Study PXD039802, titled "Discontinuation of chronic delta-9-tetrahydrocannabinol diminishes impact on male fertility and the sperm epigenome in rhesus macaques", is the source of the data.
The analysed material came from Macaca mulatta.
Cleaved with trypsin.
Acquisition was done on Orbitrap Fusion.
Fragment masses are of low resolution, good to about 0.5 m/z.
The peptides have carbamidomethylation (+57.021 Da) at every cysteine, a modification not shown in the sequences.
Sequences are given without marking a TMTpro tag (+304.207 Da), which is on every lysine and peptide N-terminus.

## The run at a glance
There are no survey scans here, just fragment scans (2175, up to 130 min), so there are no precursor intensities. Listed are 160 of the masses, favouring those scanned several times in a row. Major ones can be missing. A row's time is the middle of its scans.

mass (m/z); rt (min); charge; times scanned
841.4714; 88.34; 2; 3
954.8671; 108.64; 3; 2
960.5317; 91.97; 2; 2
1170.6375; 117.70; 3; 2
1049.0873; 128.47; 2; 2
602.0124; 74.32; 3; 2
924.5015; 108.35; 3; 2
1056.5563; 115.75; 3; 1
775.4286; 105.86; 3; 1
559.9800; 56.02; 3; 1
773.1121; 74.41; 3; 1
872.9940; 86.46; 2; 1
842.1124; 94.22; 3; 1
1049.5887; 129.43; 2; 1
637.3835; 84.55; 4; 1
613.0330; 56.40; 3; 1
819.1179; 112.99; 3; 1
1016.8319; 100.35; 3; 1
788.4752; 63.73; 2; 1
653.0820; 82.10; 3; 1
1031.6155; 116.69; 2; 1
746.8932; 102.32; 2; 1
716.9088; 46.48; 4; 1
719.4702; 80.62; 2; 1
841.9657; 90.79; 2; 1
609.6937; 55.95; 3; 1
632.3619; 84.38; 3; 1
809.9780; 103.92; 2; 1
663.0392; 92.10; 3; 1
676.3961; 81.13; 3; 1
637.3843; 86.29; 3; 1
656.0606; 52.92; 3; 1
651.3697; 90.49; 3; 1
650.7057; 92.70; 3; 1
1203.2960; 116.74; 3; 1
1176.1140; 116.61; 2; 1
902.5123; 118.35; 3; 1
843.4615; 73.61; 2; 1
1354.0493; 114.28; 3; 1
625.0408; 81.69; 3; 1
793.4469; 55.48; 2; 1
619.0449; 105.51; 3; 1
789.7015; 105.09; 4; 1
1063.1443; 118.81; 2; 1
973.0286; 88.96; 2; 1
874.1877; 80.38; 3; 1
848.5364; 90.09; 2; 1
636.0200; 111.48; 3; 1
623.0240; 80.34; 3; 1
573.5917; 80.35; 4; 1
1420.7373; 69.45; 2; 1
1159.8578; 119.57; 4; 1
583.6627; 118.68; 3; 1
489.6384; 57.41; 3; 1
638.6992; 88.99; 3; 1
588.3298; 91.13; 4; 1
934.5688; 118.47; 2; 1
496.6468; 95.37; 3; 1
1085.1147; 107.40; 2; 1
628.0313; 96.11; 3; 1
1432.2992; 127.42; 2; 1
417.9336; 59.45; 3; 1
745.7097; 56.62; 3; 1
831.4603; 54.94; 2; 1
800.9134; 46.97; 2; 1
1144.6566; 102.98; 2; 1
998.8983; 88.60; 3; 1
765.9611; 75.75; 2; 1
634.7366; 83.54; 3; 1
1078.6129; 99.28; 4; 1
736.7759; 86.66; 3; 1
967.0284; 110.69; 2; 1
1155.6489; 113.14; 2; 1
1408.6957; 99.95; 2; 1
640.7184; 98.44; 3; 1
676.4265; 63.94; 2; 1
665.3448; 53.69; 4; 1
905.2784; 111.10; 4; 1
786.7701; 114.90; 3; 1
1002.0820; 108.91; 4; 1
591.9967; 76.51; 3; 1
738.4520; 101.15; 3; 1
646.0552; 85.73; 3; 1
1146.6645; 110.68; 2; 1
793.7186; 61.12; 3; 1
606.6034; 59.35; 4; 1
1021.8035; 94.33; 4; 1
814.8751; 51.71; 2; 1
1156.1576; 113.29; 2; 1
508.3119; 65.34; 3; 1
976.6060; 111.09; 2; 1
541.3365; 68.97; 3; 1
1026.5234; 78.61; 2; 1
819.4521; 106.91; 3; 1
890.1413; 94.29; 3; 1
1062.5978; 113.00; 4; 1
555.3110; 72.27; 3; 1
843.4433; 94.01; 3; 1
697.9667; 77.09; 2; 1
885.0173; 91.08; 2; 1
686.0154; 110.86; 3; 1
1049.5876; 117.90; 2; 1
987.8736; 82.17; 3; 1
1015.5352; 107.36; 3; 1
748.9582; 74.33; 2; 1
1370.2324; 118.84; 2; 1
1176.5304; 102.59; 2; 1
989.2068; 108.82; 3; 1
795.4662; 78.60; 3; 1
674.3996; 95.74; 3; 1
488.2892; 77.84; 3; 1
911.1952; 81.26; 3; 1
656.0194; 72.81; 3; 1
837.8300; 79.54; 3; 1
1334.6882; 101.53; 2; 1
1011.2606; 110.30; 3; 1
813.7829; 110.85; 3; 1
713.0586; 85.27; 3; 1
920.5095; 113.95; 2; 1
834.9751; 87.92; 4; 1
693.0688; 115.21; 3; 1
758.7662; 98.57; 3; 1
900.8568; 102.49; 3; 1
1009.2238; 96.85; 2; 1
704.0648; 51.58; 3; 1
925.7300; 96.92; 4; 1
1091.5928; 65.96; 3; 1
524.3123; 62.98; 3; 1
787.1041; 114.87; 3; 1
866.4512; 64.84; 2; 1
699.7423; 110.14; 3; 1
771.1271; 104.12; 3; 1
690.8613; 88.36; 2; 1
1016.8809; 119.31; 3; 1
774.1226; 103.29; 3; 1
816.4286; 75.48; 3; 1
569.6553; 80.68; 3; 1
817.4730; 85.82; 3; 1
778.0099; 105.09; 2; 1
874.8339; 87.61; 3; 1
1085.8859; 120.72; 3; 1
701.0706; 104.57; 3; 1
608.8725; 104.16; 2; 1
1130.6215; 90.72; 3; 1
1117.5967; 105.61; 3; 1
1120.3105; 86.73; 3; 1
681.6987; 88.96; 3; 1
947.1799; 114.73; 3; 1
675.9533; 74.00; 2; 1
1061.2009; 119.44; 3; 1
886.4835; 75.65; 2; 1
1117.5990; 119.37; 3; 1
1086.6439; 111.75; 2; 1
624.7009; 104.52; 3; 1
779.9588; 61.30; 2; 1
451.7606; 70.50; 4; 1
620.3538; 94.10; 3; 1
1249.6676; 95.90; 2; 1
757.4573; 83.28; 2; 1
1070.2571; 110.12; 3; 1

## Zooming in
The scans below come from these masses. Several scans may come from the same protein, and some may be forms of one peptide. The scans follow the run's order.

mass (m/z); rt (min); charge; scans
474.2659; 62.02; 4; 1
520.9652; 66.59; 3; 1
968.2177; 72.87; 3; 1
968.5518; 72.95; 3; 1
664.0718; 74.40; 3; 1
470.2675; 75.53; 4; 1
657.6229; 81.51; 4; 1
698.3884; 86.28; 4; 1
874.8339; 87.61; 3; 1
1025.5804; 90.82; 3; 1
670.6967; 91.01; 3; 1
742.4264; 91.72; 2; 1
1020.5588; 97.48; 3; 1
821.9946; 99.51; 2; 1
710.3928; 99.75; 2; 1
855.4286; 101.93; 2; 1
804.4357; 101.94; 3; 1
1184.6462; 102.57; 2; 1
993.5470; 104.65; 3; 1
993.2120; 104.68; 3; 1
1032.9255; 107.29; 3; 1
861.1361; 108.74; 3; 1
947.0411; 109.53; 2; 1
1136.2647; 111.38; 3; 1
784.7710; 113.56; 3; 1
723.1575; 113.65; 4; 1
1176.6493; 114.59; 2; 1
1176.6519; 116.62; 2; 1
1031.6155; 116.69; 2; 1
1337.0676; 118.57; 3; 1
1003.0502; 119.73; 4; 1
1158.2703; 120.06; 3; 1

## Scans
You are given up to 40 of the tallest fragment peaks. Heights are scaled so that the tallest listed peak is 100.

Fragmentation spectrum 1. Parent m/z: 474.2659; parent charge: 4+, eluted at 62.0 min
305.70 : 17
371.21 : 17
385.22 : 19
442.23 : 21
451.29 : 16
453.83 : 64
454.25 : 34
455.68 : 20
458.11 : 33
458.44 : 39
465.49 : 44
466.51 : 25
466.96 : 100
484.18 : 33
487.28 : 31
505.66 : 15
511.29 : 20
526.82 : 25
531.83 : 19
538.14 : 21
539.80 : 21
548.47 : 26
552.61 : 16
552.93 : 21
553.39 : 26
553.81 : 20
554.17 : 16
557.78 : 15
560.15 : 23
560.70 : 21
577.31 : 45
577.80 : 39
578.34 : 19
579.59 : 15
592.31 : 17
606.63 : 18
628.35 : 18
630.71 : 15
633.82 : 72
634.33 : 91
Suggested sequence: HSVLWNAM(+15.99)IHPLR (95%)
Annotation:
385.22,y3
442.23,b1
484.18,y8(2+)
511.29,b2-18
577.31,y9(2+)
628.35,b3
634.33,y10(2+)

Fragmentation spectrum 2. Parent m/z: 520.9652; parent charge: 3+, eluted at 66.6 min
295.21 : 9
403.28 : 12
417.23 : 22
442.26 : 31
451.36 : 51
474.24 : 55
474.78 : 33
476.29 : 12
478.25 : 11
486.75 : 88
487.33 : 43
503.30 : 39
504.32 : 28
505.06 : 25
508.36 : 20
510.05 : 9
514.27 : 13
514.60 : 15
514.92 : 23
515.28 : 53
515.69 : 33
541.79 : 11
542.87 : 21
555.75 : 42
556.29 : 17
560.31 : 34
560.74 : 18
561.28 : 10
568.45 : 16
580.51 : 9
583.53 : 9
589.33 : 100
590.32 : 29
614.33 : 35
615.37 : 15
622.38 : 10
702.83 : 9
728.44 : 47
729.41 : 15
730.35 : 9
Suggested sequence: HFPFNYK (98%)
Annotation:
295.21,b2(2+)
417.23,b4(2+)
442.26,b1
451.36,y1
474.24,b5(2+)
486.75,y5(2+)
515.28,precursor-18(3+)
555.75,b6(2+)
560.31,y6(2+)
589.33,b2
590.32,b2 isotope
614.33,y2
615.37,y2 isotope
728.44,y3
729.41,y3 isotope

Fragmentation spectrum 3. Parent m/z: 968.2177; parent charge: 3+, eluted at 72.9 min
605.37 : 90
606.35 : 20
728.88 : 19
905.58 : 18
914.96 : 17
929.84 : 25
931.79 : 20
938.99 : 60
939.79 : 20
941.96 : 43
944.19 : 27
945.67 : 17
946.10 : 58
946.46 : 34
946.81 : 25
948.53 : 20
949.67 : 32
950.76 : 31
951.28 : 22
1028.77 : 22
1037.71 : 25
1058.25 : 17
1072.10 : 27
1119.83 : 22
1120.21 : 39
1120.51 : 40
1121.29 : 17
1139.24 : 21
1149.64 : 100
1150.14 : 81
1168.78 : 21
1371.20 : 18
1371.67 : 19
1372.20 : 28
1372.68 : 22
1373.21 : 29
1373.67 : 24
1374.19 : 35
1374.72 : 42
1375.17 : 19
Suggested sequence: ASQGISNNLAWYQQKPGK (60%)
Annotation:
605.37,y3
606.35,y3 isotope
728.88,y7(2+)
1037.71,y4
1149.64,b15(2+)

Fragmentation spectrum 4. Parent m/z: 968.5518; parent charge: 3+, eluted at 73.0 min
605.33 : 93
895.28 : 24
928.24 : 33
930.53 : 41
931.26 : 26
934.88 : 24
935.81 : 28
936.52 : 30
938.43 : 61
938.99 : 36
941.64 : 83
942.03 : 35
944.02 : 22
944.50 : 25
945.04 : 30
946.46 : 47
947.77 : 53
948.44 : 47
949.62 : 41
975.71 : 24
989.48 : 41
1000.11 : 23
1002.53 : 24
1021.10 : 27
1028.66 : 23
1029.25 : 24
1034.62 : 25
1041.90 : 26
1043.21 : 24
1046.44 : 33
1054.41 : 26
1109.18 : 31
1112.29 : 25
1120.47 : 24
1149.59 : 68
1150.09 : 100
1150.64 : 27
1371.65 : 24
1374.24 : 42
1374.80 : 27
Suggested sequence: ASQGISNNLAWYQQKPGK selected as M+1 (55%)
Annotation:
605.33,y3
944.50,b7-18
1150.09,b15(2+)

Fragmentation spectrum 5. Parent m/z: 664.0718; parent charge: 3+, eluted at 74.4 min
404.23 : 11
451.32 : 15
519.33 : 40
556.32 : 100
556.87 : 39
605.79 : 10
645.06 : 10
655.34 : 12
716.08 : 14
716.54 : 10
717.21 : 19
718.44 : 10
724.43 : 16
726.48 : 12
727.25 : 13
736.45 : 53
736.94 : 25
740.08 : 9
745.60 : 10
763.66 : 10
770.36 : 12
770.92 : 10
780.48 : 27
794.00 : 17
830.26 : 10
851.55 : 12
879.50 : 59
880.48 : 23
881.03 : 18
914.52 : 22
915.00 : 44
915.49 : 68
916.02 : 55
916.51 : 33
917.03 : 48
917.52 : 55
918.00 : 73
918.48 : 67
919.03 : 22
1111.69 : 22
Suggested sequence: VDFNVPMKK (99%)
Annotation:
404.23,b1
451.32,y1
519.33,b2
556.32,y4(2+)
605.79,y5(2+)
736.45,y7(2+)
770.36,b8(2+)
780.48,b4
794.00,y8(2+)
879.50,b5
880.48,b5 isotope
1111.69,y4

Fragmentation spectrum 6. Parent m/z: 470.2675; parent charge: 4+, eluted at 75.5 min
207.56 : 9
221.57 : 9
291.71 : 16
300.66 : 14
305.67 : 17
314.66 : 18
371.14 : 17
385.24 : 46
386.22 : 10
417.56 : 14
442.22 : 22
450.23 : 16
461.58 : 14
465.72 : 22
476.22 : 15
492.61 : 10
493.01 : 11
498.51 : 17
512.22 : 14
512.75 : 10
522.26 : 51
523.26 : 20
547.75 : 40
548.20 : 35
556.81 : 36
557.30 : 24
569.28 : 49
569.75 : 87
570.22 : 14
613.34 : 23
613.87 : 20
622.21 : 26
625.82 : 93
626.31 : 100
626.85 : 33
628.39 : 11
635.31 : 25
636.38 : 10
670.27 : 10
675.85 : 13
Compared with scan 1, the neutral mass is about 15.99 Da lighter. Shared peaks include scan 1's b1, b3 and y3. Moved by the same mass, divided by the ion's charge: scan 1's y8(2+) to 476.22, y9(2+) to 569.75, y10(2+) to 626.31.
Suggested sequence: HSVLWNAMIHPLR (99%)
Annotation:
221.57,b1(2+)
314.66,b3(2+)
385.24,y3
386.22,y3 isotope
442.22,b1
476.22,y8(2+)
522.26,y4
523.26,y4 isotope
556.81,b7(2+)
569.75,y9(2+)
622.21,b8(2+)
626.31,y10(2+)
628.39,b3
635.31,y5
636.38,y5 isotope

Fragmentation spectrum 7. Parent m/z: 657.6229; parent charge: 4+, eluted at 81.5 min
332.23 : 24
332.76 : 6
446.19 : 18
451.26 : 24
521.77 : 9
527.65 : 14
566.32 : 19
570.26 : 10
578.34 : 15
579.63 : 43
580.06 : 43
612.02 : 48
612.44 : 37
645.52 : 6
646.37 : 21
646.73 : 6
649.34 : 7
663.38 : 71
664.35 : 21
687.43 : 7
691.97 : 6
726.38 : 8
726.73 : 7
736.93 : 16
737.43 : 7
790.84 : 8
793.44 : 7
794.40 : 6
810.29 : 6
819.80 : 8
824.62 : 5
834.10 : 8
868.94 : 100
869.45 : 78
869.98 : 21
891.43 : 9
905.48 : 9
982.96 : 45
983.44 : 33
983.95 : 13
Suggested sequence: AVVLMSHLGRPDGVPMPDK (99%)
Annotation:
332.23,y3(2+)
446.19,y5(2+)
451.26,y1
521.77,b7(2+)
527.65,b12(3+)
566.32,y2
578.34,b8(2+)
579.63,b14(3+)
612.02,b15(3+)
646.37,y3-17
663.38,y3
664.35,y3 isotope
687.43,b4
726.38,b18(3+)
736.93,y11(2+)
790.84,b12(2+)
793.44,y12(2+)
819.80,b13(2+)
868.94,b14(2+)
891.43,y5
905.48,b6 or y14(2+)
982.96,b16(2+)

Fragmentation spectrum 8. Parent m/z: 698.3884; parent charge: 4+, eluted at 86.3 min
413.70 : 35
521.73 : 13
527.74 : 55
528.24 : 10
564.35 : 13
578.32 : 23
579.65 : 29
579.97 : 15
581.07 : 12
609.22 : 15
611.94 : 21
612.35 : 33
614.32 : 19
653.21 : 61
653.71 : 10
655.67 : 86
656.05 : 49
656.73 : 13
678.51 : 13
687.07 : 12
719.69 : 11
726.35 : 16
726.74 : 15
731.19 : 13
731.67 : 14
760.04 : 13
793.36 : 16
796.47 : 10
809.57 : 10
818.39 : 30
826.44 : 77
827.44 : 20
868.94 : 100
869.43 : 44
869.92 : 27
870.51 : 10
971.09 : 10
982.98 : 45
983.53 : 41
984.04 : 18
Relative to scan 7, the neutral mass is about 163.06 Da heavier. The peaks in common include scan 7's b8(2+), b14(2+), b15(3+) and b16(2+). Moved by the same mass, divided by the ion's charge: that scan's y1 to 614.32 (y2 here), y3 to 826.44 (y4 here), y3(2+) to 413.70 (y4(2+) here).
Suggested sequence: AVVLMSHLGRPDGVPMPDKY (90%)
Annotation:
413.70,y4(2+)
527.74,b12(3+) or y6(2+)
578.32,b8(2+)
612.35,b15(3+)
614.32,y2
655.67,b16(3+)
818.39,b5 or y12(2+)
826.44,y4
827.44,y4 isotope
868.94,b14(2+)
982.98,b16(2+)

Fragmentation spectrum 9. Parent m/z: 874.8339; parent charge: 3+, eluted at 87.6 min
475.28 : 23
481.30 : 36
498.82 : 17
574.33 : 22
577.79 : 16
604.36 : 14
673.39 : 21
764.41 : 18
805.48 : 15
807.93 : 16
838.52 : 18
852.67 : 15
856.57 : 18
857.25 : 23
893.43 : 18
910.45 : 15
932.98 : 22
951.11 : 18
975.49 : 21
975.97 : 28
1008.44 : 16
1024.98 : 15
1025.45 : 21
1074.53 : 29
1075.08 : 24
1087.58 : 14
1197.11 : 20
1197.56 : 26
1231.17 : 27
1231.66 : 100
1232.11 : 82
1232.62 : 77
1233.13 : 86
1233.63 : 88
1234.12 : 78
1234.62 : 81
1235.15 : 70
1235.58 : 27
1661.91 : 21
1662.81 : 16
Suggested sequence: no peptide assigned

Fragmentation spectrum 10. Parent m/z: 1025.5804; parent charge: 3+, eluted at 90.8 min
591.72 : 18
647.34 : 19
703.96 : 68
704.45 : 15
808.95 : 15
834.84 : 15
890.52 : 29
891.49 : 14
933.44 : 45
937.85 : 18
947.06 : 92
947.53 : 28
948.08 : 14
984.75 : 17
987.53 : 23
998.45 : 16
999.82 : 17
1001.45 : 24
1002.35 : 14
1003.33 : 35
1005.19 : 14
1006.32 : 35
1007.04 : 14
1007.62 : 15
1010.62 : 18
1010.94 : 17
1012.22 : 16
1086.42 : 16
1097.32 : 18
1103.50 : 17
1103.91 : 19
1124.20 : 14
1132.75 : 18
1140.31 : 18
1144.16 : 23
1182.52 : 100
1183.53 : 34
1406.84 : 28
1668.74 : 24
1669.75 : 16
Suggested sequence: LKAGDTVIPLYIPQCGECK (90%)
Annotation:
591.72,y7(2+)
647.34,b7(2+)
703.96,b8(2+)
808.95,b10(2+)
834.84,y11(2+)
890.52,b11(2+)
947.06,b12(2+)
1182.52,y7
1183.53,y7 isotope
1406.84,b8
1668.74,y11
1669.75,y11 isotope

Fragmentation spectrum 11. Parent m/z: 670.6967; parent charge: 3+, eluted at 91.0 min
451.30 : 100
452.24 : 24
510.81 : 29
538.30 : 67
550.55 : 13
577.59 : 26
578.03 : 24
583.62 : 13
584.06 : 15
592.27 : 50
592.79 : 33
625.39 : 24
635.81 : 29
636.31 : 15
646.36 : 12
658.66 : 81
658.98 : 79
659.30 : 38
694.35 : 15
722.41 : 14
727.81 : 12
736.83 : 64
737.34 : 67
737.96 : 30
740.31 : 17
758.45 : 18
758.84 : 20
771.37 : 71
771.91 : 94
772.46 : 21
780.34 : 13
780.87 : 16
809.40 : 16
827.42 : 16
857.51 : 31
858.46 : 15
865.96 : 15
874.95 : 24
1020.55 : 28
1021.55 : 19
Suggested sequence: YLLYYYSDSSK (99%)
Annotation:
451.30,y1
452.24,y1 isotope
510.81,b5(2+)
538.30,y2
577.59,y7(2+)
592.27,b6(2+)
625.39,y3
635.81,b7(2+)
658.66,y8(2+)
694.35,b3
722.41,y4-18
727.81,b9-18(2+)
737.34,b9(2+)
740.31,y4
771.91,y10(2+)
780.87,b10(2+)
809.40,y5-18
827.42,y5
857.51,b4
858.46,b4 isotope
1020.55,b5
1021.55,b5 isotope

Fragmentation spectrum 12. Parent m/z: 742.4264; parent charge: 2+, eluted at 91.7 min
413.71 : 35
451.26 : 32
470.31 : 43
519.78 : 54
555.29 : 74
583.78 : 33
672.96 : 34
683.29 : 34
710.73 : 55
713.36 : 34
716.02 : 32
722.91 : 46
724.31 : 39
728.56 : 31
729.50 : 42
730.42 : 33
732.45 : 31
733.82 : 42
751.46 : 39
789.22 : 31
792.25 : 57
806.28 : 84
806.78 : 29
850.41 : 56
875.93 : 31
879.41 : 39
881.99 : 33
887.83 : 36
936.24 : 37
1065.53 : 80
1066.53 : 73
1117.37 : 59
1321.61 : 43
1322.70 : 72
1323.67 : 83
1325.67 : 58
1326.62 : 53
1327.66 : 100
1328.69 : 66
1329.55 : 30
Suggested sequence: LSVFVNNMVR selected as M+1 (70%)
Annotation:
732.45,y6
751.46,b4
850.41,b5
879.41,y7
1065.53,y9

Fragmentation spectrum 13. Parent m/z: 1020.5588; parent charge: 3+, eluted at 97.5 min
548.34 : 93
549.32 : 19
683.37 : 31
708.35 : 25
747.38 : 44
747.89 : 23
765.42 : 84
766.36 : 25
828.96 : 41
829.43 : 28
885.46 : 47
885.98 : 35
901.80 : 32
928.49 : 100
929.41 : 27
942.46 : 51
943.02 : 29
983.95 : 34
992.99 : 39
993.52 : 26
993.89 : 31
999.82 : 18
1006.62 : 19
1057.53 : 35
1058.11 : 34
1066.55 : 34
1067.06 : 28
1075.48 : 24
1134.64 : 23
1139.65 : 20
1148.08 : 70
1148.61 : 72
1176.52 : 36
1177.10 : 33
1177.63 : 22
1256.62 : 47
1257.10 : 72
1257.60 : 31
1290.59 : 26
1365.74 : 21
Suggested sequence: TDKELAVQYLNTFYGCPK (99%)
Annotation:
548.34,y2
549.32,y2 isotope
683.37,b7(2+)
708.35,y3
747.89,b8(2+)
765.42,y4
766.36,y4 isotope
828.96,b9(2+)
885.98,b10(2+)
928.49,y5
929.41,y5 isotope
942.46,b11(2+)
992.99,b12(2+)
1057.53,y6-18
1066.55,b13(2+)
1075.48,y6
1148.61,b14(2+)
1176.52,y7
1177.10,b15(2+)
1257.10,b16(2+)
1290.59,y8
1365.74,b7

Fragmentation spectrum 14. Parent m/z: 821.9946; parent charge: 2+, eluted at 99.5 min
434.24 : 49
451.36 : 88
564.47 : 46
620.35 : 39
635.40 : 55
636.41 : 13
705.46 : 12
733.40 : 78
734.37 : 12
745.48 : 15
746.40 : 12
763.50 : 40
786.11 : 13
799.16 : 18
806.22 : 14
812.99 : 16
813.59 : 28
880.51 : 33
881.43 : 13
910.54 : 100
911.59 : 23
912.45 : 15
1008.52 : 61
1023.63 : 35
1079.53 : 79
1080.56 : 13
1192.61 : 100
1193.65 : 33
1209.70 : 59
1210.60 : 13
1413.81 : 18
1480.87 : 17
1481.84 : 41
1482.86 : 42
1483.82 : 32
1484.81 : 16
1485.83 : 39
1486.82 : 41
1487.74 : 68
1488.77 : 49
Suggested sequence: EWIFQAIK (99%)
Annotation:
434.24,b1
451.36,y1
564.47,y2
620.35,b2
635.40,y3
636.41,y3 isotope
705.46,a3
733.40,b3
734.37,b3 isotope
745.48,y4-18
763.50,y4
812.99,precursor-18(2+)
880.51,b4
881.43,b4 isotope
910.54,y5
911.59,y5 isotope
1008.52,b5
1023.63,y6
1079.53,b6
1080.56,b6 isotope
1192.61,b7
1193.65,b7 isotope
1209.70,y7
1210.60,y7 isotope

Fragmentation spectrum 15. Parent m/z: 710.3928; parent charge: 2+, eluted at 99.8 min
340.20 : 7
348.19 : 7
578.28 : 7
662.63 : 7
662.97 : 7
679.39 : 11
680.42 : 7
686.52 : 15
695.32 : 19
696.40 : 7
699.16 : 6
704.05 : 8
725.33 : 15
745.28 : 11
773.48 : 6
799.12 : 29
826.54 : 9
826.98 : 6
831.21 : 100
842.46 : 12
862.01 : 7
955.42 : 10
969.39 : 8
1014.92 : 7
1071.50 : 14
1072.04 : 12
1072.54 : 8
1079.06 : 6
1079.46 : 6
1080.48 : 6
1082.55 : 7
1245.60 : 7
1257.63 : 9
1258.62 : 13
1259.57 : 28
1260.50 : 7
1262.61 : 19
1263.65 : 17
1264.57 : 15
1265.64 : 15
Suggested sequence: CIFPFIYR (90%)
Annotation:
348.19,y5(2+)
578.28,b2
695.32,y5
696.40,y5 isotope
725.33,b3
842.46,y6
955.42,y7
969.39,b5
1082.55,b6
1245.60,b7

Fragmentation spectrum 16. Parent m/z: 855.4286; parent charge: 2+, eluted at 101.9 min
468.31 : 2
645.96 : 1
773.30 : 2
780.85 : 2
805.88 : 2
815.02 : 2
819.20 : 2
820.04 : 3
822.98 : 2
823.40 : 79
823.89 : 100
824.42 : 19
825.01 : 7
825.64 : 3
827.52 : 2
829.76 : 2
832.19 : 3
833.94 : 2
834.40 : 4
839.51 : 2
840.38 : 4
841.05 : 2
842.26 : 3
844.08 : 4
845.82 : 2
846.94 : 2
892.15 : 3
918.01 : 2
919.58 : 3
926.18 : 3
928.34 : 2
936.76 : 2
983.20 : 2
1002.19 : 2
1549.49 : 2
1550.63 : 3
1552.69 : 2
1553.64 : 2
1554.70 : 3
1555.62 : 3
Suggested sequence: YM(+15.99)SAVCWLFGR (60%)
Annotation:
919.58,y7-18

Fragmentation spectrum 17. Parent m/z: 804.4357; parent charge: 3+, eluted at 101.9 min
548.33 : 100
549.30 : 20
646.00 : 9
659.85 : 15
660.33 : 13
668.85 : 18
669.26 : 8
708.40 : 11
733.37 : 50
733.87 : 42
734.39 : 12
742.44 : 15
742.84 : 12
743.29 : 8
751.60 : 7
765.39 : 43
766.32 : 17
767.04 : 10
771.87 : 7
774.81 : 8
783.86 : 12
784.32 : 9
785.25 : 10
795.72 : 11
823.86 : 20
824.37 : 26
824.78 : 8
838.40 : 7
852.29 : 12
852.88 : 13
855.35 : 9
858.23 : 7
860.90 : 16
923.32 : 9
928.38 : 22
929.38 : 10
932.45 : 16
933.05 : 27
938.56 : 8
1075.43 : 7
Against scan 13, this peptide measures about 648.37 Da lighter. Recurring here: scan 13's y2, y3, y4, y5 and y6. Shifted by that mass, divided by the ion's charge: scan 13's b12(2+) to 668.85 (b9(2+) here), b13(2+) to 742.44 (b10(2+) here), b16(2+) to 932.45 (b13(2+) here).
Suggested sequence: ELAVQYLNTFYGCPK (99%)
Annotation:
548.33,y2
549.30,y2 isotope
646.00,y8(2+)
668.85,b9(2+)
708.40,y3
733.37,b10-18(2+)
742.44,b10(2+)
765.39,y4
766.32,y4 isotope
783.86,y10(2+)
823.86,b11(2+)
852.29,b12(2+)
928.38,y5
929.38,y5 isotope
932.45,b13(2+)
1075.43,y6

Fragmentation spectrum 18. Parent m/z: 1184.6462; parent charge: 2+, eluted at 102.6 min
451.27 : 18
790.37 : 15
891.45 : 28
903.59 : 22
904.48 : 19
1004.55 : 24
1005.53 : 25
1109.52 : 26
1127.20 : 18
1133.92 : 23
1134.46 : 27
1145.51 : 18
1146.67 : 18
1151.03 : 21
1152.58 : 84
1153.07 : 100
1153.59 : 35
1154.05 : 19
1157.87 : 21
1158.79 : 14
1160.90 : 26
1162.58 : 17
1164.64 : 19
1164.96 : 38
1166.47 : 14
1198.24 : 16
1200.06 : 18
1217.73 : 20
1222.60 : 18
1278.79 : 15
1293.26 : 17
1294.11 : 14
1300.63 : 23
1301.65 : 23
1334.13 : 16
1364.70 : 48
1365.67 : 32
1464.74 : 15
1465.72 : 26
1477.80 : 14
Suggested sequence: VNEMIIGGGM(+15.99)AYTFLK (60%)
Annotation:
451.27,y1
891.45,b5
1004.55,b6
1364.70,y10
1365.67,y10 isotope
1477.80,y11

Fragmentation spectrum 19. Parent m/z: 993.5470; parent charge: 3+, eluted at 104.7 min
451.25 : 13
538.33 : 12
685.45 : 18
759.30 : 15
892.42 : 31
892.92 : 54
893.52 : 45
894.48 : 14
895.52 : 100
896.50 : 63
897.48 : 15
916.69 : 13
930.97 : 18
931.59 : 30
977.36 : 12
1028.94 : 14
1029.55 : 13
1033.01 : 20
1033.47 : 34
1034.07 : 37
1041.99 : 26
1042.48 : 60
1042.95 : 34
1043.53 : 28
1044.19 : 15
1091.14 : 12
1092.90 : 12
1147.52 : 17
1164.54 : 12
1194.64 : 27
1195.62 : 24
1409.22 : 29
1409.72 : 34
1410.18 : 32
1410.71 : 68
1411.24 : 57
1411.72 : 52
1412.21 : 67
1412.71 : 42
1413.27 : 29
Suggested sequence: ASISTENFRPN(+0.98)FDVSIPLFSK (40%) / ASISTEN(+0.98)FRPNFDVSIPLFSK (15%) / ASISTENFRPNFDVSIPLFSK selected as M+1 (15%)
Annotation for the leading candidate:
451.25,y1
538.33,y2
685.45,y3
892.92,b13(2+)
893.52,b6
894.48,b6 isotope
895.52,y5
896.50,y5 isotope
1033.47,b16-18(2+)
1042.48,b16(2+)
1091.14,b17(2+)
1147.52,b18(2+)
1194.64,y8
1195.62,y8 isotope

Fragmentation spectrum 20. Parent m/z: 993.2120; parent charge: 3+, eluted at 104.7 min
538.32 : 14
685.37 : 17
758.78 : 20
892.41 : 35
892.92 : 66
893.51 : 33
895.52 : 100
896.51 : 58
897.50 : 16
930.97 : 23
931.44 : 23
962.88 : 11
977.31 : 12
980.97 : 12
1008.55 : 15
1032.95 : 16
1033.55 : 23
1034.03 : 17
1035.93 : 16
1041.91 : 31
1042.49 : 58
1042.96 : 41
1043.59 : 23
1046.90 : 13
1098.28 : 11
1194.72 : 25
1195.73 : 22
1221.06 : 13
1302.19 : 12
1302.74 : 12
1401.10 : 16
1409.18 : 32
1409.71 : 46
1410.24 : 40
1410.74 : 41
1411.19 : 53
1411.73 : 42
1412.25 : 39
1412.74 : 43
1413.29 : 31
Suggested sequence: ASISTENFRPNFDVSIPLFSK (90%)
Annotation:
538.32,y2
685.37,y3
892.92,b13(2+)
895.52,y5
896.51,y5 isotope
1008.55,y6
1032.95,b16-18(2+)
1042.49,b16(2+)
1042.96,y15(2+)
1194.72,y8
1195.73,y8 isotope
1221.06,b19(2+)
1302.19,y20(2+)

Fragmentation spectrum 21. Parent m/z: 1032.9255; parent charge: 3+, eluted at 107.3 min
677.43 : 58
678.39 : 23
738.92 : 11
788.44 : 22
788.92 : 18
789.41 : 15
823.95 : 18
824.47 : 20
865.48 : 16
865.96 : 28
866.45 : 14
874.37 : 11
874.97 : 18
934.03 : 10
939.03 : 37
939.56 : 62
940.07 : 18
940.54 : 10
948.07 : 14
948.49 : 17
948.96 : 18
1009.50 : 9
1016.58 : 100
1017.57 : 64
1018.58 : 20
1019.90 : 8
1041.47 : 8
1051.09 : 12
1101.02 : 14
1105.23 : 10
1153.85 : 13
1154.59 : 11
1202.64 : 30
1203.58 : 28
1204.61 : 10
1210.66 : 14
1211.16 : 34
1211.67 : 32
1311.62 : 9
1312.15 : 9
Suggested sequence: DKPM(+15.99)GPLLVATFWPELPEK (90%)
Annotation:
677.43,y3
678.39,y3 isotope
738.92,b8(2+)
788.44,b9(2+)
823.95,b10(2+)
874.97,b11(2+)
939.03,b12-18(2+)
948.49,b12(2+)
1016.58,y6
1017.57,y6 isotope
1041.47,b13(2+)
1154.59,b15(2+)
1202.64,y7
1211.16,b16(2+)

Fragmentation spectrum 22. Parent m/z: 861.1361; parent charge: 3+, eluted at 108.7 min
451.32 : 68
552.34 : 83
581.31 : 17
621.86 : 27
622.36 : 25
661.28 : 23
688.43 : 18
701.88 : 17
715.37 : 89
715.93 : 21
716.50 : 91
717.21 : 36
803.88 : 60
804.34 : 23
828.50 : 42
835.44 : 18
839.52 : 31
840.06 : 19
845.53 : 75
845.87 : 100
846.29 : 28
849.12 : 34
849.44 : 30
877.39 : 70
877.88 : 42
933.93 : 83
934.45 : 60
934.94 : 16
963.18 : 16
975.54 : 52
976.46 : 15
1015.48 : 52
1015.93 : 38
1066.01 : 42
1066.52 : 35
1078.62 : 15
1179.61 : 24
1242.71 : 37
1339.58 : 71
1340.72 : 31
Suggested sequence: GVLNFGGETCPGLFLYTK (99%)
Annotation:
451.32,y1
552.34,y2
581.31,b9-18(2+)
621.86,y8(2+)
661.28,b10-18(2+)
688.43,b4
701.88,y9(2+)
715.37,y3
803.88,b13(2+)
828.50,y4
835.44,b5
845.87,y12(2+)
877.39,b14(2+)
933.93,b15(2+)
975.54,y5
976.46,y5 isotope
1015.48,b16(2+)
1066.01,b17(2+)
1078.62,b8
1179.61,b9
1242.71,y8
1339.58,b10
1340.72,b10 isotope

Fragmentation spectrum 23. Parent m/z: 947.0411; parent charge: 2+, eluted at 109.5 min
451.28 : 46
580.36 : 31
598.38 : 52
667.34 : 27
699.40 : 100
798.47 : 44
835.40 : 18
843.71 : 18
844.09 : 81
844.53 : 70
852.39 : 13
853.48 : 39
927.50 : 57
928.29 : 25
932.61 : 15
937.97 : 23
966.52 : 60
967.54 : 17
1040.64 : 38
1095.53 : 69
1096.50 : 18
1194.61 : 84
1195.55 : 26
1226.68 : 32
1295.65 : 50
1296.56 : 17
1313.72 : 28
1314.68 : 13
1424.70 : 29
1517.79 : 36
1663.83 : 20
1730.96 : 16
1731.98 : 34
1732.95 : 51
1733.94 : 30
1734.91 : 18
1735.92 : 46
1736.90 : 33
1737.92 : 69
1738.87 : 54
Suggested sequence: AGFSWIEVTFK (99%)
Annotation:
451.28,y1
580.36,b3
598.38,y2
667.34,b4
699.40,y3
798.47,y4
835.40,b5-18
853.48,b5
927.50,y5
937.97,precursor-18(2+)
966.52,b6
967.54,b6 isotope
1040.64,y6
1095.53,b7
1096.50,b7 isotope
1194.61,b8
1195.55,b8 isotope
1226.68,y7
1295.65,b9
1296.56,b9 isotope
1313.72,y8
1314.68,y8 isotope
1424.70,b10-18
1517.79,y10

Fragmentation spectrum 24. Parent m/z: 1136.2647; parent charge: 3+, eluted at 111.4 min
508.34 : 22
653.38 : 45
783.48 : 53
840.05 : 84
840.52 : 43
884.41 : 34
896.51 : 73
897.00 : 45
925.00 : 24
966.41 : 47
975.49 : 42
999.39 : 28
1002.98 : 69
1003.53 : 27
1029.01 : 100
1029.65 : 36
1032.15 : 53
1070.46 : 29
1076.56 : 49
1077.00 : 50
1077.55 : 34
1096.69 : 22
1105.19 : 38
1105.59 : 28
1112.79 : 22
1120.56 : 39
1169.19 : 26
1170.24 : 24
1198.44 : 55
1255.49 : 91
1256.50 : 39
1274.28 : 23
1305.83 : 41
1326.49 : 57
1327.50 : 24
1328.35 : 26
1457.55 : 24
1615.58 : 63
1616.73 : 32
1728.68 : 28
Suggested sequence: KVIEINPYLLGTMAGGAADCSFWER (99%)
Annotation:
653.38,b6(2+)
783.48,b8(2+)
840.05,b9(2+)
884.41,y6
896.51,b10(2+)
925.00,b11(2+)
975.49,b12(2+)
999.39,y7
1002.98,y18(2+)
1032.15,b13-18(2+)
1070.46,y8
1077.00,b14(2+)
1105.19,b15(2+)
1169.19,b17(2+)
1198.44,y10
1255.49,y11
1256.50,y11 isotope
1305.83,b6
1326.49,y12
1327.50,y12 isotope
1457.55,y13
1615.58,y15
1616.73,y15 isotope
1728.68,y16

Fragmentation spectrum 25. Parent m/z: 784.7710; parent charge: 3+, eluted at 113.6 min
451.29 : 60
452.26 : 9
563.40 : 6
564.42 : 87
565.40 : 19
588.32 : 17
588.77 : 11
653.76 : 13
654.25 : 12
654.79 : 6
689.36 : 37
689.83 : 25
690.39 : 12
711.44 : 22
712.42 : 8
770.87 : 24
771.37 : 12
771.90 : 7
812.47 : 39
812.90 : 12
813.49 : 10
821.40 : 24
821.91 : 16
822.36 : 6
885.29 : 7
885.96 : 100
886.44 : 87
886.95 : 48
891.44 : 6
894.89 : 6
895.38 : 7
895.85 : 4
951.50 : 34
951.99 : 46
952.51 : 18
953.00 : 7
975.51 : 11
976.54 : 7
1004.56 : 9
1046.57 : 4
Suggested sequence: VNEMIIGGGMAYTFLK (99%)
Annotation:
451.29,y1
452.26,y1 isotope
564.42,y2
565.40,y2 isotope
588.32,b9(2+)
653.76,b10(2+)
689.36,b11(2+)
711.44,y3
712.42,y3 isotope
770.87,b12(2+)
812.47,y4
821.40,b13(2+)
885.96,b14-18(2+)
891.44,b5
895.38,b14(2+)
951.99,b15(2+)
975.51,y5
1004.56,b6
1046.57,y6

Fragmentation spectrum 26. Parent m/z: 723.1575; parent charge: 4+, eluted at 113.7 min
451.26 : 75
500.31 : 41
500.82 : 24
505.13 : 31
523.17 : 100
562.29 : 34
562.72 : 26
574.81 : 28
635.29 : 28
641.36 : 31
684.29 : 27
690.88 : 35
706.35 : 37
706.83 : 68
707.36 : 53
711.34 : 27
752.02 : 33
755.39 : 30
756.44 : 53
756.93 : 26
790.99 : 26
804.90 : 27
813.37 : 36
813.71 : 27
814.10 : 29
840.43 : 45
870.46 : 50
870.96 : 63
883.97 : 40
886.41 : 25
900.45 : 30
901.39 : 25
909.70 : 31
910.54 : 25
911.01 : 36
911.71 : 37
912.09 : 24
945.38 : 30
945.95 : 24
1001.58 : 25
Suggested sequence: AITTGLQEYVEAVSFQHFIK (90%)
Annotation:
451.26,y1
562.29,a3 or y6(2+)
690.88,b10(2+) or y9(2+)
711.34,y3
755.39,y10(2+) or b11(2+)
790.99,b12(2+)
804.90,y11(2+)
840.43,b13(2+)
883.97,b14(2+)
886.41,y12(2+)

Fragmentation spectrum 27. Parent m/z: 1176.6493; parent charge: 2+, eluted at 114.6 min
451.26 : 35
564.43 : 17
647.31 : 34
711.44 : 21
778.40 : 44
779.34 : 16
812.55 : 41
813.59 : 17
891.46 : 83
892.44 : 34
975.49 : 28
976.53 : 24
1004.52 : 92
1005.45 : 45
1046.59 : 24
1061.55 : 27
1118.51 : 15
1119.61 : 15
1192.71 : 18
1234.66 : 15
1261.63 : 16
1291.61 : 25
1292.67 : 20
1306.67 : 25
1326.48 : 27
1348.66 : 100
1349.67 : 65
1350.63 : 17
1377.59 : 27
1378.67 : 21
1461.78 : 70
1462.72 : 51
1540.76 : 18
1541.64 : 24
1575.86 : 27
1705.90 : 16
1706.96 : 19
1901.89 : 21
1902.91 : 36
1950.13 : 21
The same neutral mass as scan 25, at another charge. The peaks in common include scan 25's b5, b6, y1, y2, y3, y4, y5 and y6.
Suggested sequence: VNEMIIGGGMAYTFLK (99%)
Annotation:
451.26,y1
564.43,y2
647.31,b3
711.44,y3
778.40,b4
779.34,b4 isotope
812.55,y4
813.59,y4 isotope
891.46,b5
892.44,b5 isotope
975.49,y5
1004.52,b6
1005.45,b6 isotope
1046.59,y6
1061.55,b7
1118.51,b8
1234.66,y8
1291.61,y9
1292.67,y9 isotope
1306.67,b10
1348.66,y10
1349.67,y10 isotope
1377.59,b11
1378.67,b11 isotope
1461.78,y11
1462.72,y11 isotope
1540.76,b12
1705.90,y13
1706.96,y13 isotope
1901.89,b15

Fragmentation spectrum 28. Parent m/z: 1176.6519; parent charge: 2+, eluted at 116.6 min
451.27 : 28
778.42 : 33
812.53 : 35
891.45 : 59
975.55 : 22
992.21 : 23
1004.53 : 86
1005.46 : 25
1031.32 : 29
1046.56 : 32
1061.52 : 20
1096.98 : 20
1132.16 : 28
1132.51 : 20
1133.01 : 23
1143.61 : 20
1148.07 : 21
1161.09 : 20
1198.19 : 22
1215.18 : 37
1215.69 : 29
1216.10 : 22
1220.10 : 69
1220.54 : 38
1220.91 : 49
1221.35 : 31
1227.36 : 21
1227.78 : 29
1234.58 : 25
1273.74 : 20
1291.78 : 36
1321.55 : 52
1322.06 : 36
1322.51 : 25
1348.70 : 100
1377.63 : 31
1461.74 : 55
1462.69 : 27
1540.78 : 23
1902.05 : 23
Same neutral mass as scan 25, in a different charge state, but 3 min later. The peaks in common include scan 25's b5, b6, y1, y4, y5 and y6.
Suggested sequence: VNEMIIGGGMAYTFLK (99%)
Annotation:
451.27,y1
778.42,b4
812.53,y4
891.45,b5
975.55,y5
1004.53,b6
1005.46,b6 isotope
1046.56,y6
1061.52,b7
1234.58,y8
1273.74,y9-18
1291.78,y9
1348.70,y10
1377.63,b11
1461.74,y11
1462.69,y11 isotope
1540.78,b12
1902.05,b15

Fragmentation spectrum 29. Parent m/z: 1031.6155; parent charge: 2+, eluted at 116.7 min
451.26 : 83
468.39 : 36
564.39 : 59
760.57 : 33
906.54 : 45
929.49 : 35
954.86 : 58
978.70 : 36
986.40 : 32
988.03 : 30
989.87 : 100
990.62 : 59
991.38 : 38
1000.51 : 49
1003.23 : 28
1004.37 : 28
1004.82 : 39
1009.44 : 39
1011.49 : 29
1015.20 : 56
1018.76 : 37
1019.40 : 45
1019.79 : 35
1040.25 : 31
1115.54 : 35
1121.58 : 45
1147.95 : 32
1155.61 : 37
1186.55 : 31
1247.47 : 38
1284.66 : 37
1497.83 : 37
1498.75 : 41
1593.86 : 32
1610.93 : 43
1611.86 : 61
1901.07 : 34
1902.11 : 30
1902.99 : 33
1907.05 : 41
Suggested sequence: unknown

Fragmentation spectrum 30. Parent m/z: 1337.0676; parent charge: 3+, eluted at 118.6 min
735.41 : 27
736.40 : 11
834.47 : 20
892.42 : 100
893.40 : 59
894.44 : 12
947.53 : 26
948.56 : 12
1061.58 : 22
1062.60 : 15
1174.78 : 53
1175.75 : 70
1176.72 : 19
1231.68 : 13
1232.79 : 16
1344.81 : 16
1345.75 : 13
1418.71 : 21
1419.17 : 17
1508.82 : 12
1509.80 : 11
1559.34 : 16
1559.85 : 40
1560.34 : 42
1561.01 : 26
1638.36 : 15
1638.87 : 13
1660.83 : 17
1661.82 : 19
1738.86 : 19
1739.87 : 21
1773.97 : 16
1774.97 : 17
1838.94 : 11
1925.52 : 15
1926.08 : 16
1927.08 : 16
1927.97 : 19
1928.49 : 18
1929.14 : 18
Suggested sequence: TITDVINIGIGGSDLGPLMVTEALKPYSSEGPR (90%)
Annotation:
735.41,b4
736.40,b4 isotope
834.47,b5
892.42,y8
893.40,y8 isotope
947.53,b6
948.56,b6 isotope
1061.58,b7
1062.60,b7 isotope
1174.78,b8 or y19(2+)
1231.68,b9
1232.79,y20(2+)
1344.81,b10
1345.75,b10 isotope
1418.71,y25(2+)
1508.82,y11
1509.80,y11 isotope
1559.85,b25(2+)
1638.36,y29(2+)
1660.83,b14
1661.82,b14 isotope
1738.86,y13
1739.87,y13 isotope
1773.97,b15
1774.97,b15 isotope

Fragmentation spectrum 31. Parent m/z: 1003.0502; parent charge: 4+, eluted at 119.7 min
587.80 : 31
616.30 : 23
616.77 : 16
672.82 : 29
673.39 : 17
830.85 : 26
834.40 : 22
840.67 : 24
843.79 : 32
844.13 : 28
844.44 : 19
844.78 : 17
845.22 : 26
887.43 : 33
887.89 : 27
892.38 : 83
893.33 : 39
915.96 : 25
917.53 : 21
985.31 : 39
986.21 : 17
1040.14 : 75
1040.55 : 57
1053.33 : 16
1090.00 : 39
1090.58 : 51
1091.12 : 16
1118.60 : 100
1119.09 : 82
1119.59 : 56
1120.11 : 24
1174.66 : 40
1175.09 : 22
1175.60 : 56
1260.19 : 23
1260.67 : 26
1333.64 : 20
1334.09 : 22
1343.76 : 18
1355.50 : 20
Suggested sequence: TITDVINIGIGGSDLGPLMVTEALKPYSSEGPR (90%)
Annotation:
834.40,b5
892.38,y8
893.33,y8 isotope
915.96,b16(2+)
985.31,y15(2+)
1090.58,y17(2+)
1118.60,y18(2+)
1174.66,b8
1175.60,y19(2+)
1333.64,y23(2+)

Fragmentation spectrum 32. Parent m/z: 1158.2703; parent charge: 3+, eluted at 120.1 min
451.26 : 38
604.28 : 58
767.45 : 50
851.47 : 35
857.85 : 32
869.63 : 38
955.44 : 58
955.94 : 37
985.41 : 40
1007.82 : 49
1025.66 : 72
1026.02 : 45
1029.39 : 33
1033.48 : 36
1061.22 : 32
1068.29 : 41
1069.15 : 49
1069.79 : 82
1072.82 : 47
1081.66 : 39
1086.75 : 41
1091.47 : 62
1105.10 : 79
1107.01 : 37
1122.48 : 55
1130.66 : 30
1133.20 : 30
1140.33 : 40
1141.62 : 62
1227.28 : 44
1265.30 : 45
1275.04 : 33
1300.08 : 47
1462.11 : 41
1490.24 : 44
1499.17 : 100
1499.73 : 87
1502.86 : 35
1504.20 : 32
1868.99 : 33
Suggested sequence: WLPASMNTFSTQSLTLAIDSCQGTVVALR selected as M+1 (55%)
Annotation:
604.28,b2
985.41,b15(2+)
1502.86,y14
1868.99,b14

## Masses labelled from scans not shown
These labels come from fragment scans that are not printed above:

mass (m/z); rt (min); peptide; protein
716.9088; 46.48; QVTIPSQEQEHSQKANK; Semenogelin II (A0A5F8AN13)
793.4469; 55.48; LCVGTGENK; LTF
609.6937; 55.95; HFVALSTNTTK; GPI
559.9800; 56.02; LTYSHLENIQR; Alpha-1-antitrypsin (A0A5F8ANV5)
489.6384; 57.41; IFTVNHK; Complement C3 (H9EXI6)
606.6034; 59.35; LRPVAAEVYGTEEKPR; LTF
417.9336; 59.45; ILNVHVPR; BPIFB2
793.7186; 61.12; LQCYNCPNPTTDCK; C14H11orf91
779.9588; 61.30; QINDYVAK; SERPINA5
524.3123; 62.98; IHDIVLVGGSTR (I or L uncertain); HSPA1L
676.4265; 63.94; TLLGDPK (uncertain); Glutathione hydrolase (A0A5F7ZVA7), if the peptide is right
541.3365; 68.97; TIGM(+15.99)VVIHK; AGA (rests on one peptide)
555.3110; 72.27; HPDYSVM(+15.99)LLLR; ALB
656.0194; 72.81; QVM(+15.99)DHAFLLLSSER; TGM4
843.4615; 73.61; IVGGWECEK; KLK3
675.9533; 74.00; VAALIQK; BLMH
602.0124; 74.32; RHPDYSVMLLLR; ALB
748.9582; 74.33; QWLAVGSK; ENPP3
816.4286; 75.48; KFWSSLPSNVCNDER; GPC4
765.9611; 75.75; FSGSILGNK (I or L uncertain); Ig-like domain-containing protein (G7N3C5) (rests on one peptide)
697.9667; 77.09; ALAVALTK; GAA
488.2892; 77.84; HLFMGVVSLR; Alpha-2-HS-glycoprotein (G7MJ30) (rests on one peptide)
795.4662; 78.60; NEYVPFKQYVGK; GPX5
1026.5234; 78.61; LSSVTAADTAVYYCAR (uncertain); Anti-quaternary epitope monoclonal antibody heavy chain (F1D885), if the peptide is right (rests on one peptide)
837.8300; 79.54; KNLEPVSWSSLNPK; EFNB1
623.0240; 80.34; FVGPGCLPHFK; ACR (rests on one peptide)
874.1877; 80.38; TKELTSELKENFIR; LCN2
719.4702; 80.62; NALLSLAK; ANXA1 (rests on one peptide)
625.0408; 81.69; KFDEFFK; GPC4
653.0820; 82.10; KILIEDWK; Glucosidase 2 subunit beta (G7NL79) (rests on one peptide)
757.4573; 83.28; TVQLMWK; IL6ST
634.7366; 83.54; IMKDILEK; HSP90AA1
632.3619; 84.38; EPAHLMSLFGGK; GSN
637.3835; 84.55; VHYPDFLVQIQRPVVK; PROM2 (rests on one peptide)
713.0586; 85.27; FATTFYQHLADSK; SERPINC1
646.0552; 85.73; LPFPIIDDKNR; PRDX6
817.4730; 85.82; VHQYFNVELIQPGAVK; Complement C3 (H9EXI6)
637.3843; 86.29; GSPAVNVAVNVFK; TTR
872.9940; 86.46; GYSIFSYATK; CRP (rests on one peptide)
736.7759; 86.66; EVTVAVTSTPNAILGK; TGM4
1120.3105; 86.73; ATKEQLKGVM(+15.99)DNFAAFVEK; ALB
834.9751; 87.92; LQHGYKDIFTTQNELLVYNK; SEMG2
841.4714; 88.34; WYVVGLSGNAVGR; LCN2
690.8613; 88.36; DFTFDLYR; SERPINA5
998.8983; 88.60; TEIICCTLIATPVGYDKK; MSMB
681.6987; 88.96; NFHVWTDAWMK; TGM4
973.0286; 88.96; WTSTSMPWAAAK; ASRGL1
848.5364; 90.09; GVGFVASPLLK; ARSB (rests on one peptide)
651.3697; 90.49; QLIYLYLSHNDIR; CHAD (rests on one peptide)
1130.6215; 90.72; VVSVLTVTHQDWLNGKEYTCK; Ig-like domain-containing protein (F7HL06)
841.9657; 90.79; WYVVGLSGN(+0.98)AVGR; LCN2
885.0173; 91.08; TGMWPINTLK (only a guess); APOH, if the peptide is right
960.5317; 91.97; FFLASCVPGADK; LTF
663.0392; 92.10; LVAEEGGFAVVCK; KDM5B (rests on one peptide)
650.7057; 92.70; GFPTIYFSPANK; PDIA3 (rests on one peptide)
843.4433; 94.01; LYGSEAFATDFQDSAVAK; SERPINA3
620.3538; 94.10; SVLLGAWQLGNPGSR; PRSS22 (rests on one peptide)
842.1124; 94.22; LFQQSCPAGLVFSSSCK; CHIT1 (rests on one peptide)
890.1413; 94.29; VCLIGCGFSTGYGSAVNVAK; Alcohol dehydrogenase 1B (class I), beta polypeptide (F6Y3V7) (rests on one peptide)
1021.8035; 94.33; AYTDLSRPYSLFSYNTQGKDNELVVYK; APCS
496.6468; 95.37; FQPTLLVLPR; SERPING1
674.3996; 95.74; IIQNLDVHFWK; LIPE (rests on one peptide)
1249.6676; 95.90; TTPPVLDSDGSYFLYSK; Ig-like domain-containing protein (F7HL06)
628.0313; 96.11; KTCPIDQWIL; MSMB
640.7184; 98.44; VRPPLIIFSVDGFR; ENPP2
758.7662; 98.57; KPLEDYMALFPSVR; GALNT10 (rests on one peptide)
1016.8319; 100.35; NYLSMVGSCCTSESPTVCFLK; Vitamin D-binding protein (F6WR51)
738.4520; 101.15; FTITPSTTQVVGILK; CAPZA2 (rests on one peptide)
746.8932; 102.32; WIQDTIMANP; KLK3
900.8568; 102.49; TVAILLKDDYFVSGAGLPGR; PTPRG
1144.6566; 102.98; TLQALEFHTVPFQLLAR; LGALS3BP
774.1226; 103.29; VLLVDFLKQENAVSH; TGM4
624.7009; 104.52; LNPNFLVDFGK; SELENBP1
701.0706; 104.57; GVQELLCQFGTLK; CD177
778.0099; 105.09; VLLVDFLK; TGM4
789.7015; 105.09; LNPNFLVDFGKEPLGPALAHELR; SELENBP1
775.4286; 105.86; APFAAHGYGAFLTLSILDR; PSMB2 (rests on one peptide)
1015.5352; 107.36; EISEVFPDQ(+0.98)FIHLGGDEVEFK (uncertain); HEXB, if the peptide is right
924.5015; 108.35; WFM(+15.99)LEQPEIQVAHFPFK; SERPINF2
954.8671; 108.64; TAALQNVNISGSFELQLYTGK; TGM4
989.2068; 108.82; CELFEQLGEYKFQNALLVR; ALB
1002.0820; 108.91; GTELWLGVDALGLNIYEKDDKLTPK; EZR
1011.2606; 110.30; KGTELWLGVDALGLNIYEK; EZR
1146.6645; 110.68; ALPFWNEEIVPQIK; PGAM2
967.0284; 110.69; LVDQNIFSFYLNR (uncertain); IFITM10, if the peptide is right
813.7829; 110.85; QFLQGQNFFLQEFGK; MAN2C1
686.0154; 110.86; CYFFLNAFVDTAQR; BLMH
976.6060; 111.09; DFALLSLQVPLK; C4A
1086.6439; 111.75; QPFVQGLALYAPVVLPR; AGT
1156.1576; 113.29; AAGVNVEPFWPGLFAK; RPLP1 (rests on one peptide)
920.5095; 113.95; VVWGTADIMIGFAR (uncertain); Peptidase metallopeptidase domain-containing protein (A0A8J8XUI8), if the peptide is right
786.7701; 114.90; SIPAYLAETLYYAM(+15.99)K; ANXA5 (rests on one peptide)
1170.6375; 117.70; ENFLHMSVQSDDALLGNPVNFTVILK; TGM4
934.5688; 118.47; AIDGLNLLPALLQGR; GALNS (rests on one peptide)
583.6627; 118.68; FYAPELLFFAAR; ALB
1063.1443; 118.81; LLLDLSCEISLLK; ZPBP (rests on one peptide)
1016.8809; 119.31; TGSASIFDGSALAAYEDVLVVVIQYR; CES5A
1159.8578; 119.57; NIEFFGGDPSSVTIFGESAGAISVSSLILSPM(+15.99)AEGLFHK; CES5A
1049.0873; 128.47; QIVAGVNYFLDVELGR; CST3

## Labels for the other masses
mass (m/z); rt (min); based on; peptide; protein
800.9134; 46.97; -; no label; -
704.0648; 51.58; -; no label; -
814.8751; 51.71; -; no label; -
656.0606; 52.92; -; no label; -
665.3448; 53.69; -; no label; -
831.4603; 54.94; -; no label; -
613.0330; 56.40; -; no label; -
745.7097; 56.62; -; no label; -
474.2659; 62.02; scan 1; HSVLWNAM(+15.99)IHPLR; Sialate O-acetylesterase (G7NCV8)
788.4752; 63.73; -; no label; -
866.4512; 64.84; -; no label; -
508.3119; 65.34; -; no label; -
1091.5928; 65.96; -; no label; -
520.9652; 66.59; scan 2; HFPFNYK; ELSPBP1
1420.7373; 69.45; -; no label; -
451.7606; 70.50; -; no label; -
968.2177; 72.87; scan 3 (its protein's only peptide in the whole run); ASQGISNNLAWYQQKPGK (uncertain); Ig-like domain-containing protein (A0A5F8A539), if the peptide is right (rests on one peptide)
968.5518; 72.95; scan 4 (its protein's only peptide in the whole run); ASQGISNNLAWYQQKPGK selected as M+1 (uncertain); Ig-like domain-containing protein (A0A5F8A539), if the peptide is right (rests on one peptide)
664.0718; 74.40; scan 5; VDFNVPMKK; PGK2
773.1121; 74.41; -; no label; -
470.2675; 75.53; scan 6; HSVLWNAMIHPLR; Sialate O-acetylesterase (G7NCV8)
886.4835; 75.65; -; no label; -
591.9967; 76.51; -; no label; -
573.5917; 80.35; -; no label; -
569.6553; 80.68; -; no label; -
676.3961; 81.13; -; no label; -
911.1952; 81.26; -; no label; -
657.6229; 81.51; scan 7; AVVLMSHLGRPDGVPMPDK; PGK2
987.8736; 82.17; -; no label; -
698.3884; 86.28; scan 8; AVVLMSHLGRPDGVPMPDKY; PGK2
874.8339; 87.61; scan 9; no label; -
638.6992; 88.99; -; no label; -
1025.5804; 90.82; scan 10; LKAGDTVIPLYIPQCGECK; ADH5
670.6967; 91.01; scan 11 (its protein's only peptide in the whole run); YLLYYYSDSSK; Ig-like domain-containing protein (F7DFB4) (rests on one peptide)
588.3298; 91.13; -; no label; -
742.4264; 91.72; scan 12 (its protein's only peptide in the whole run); LSVFVNNMVR selected as M+1 (uncertain); Cathepsin F (G7NC50), if the peptide is right (rests on one peptide)
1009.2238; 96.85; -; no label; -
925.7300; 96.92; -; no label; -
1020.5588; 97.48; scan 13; TDKELAVQYLNTFYGCPK; MMP2
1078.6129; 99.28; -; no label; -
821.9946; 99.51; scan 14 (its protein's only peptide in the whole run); EWIFQAIK; HPN (rests on one peptide)
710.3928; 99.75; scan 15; CIFPFIYR; ELSPBP1
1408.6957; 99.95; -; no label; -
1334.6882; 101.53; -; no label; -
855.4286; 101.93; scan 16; YM(+15.99)SAVCWLFGR (uncertain); Sialate O-acetylesterase (G7NCV8), if the peptide is right
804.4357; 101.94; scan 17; ELAVQYLNTFYGCPK; MMP2
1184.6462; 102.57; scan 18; VNEMIIGGGM(+15.99)AYTFLK (uncertain); PGK2, if the peptide is right
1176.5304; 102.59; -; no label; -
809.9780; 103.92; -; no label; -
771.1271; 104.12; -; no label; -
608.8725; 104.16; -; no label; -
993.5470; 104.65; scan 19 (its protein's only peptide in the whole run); ASISTENFRPN(+0.98)FDVSIPLFSK (only a guess); EXT1, if the peptide is right (rests on one peptide)
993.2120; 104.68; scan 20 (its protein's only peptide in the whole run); ASISTENFRPNFDVSIPLFSK; EXT1 (rests on one peptide)
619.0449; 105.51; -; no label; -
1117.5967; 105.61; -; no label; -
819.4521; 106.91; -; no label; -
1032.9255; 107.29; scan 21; DKPM(+15.99)GPLLVATFWPELPEK; MMP2
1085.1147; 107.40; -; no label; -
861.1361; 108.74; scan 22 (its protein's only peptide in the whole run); GVLNFGGETCPGLFLYTK; Plasma kallikrein-like protein 4 (G7NPW3) (rests on one peptide)
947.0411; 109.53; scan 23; AGFSWIEVTFK; ITIH4
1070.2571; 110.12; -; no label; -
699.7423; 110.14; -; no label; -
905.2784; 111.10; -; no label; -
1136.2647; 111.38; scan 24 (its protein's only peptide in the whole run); KVIEINPYLLGTMAGGAADCSFWER; PSMB5 (rests on one peptide)
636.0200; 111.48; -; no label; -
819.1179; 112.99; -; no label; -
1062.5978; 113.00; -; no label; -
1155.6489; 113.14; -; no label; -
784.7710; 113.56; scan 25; VNEMIIGGGMAYTFLK; PGK2
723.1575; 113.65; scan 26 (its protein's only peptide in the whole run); AITTGLQEYVEAVSFQHFIK; TSNAX (rests on one peptide)
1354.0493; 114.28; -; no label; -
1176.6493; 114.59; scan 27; VNEMIIGGGMAYTFLK; PGK2
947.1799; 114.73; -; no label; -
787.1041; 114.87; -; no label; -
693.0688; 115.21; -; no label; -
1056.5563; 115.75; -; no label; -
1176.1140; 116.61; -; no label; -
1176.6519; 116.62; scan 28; VNEMIIGGGMAYTFLK; PGK2
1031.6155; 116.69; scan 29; no label; -
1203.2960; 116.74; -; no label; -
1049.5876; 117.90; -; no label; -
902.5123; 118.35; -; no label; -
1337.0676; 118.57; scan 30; TITDVINIGIGGSDLGPLMVTEALKPYSSEGPR; GPI
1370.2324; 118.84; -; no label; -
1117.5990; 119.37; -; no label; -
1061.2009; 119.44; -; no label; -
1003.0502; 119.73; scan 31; TITDVINIGIGGSDLGPLMVTEALKPYSSEGPR; GPI
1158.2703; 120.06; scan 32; WLPASMNTFSTQSLTLAIDSCQGTVVALR selected as M+1 (uncertain); Sialate O-acetylesterase (G7NCV8), if the peptide is right
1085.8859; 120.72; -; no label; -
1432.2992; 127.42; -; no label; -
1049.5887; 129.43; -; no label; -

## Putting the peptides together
- Scans 2 and 15: 2 peptides of Epididymal sperm-binding protein 1 (ELSPBP1, D1YSI4). These scans cover residues 74-81 and 183-189 of its 223 residues.
- Scans 5, 7, 8, 25, 27 and 28: 4 peptides of Phosphoglycerate kinase (PGK2, F7H0D2). These scans cover residues 3-11, 37-56 and 211-226 of its 377 residues. Scan 18 may belong here too.
- Scans 13, 17 and 21: 3 peptides of 72 kDa type IV collagenase (MMP2, H9Z1R6). These scans cover residues 45-62 and 501-519 of its 660 residues.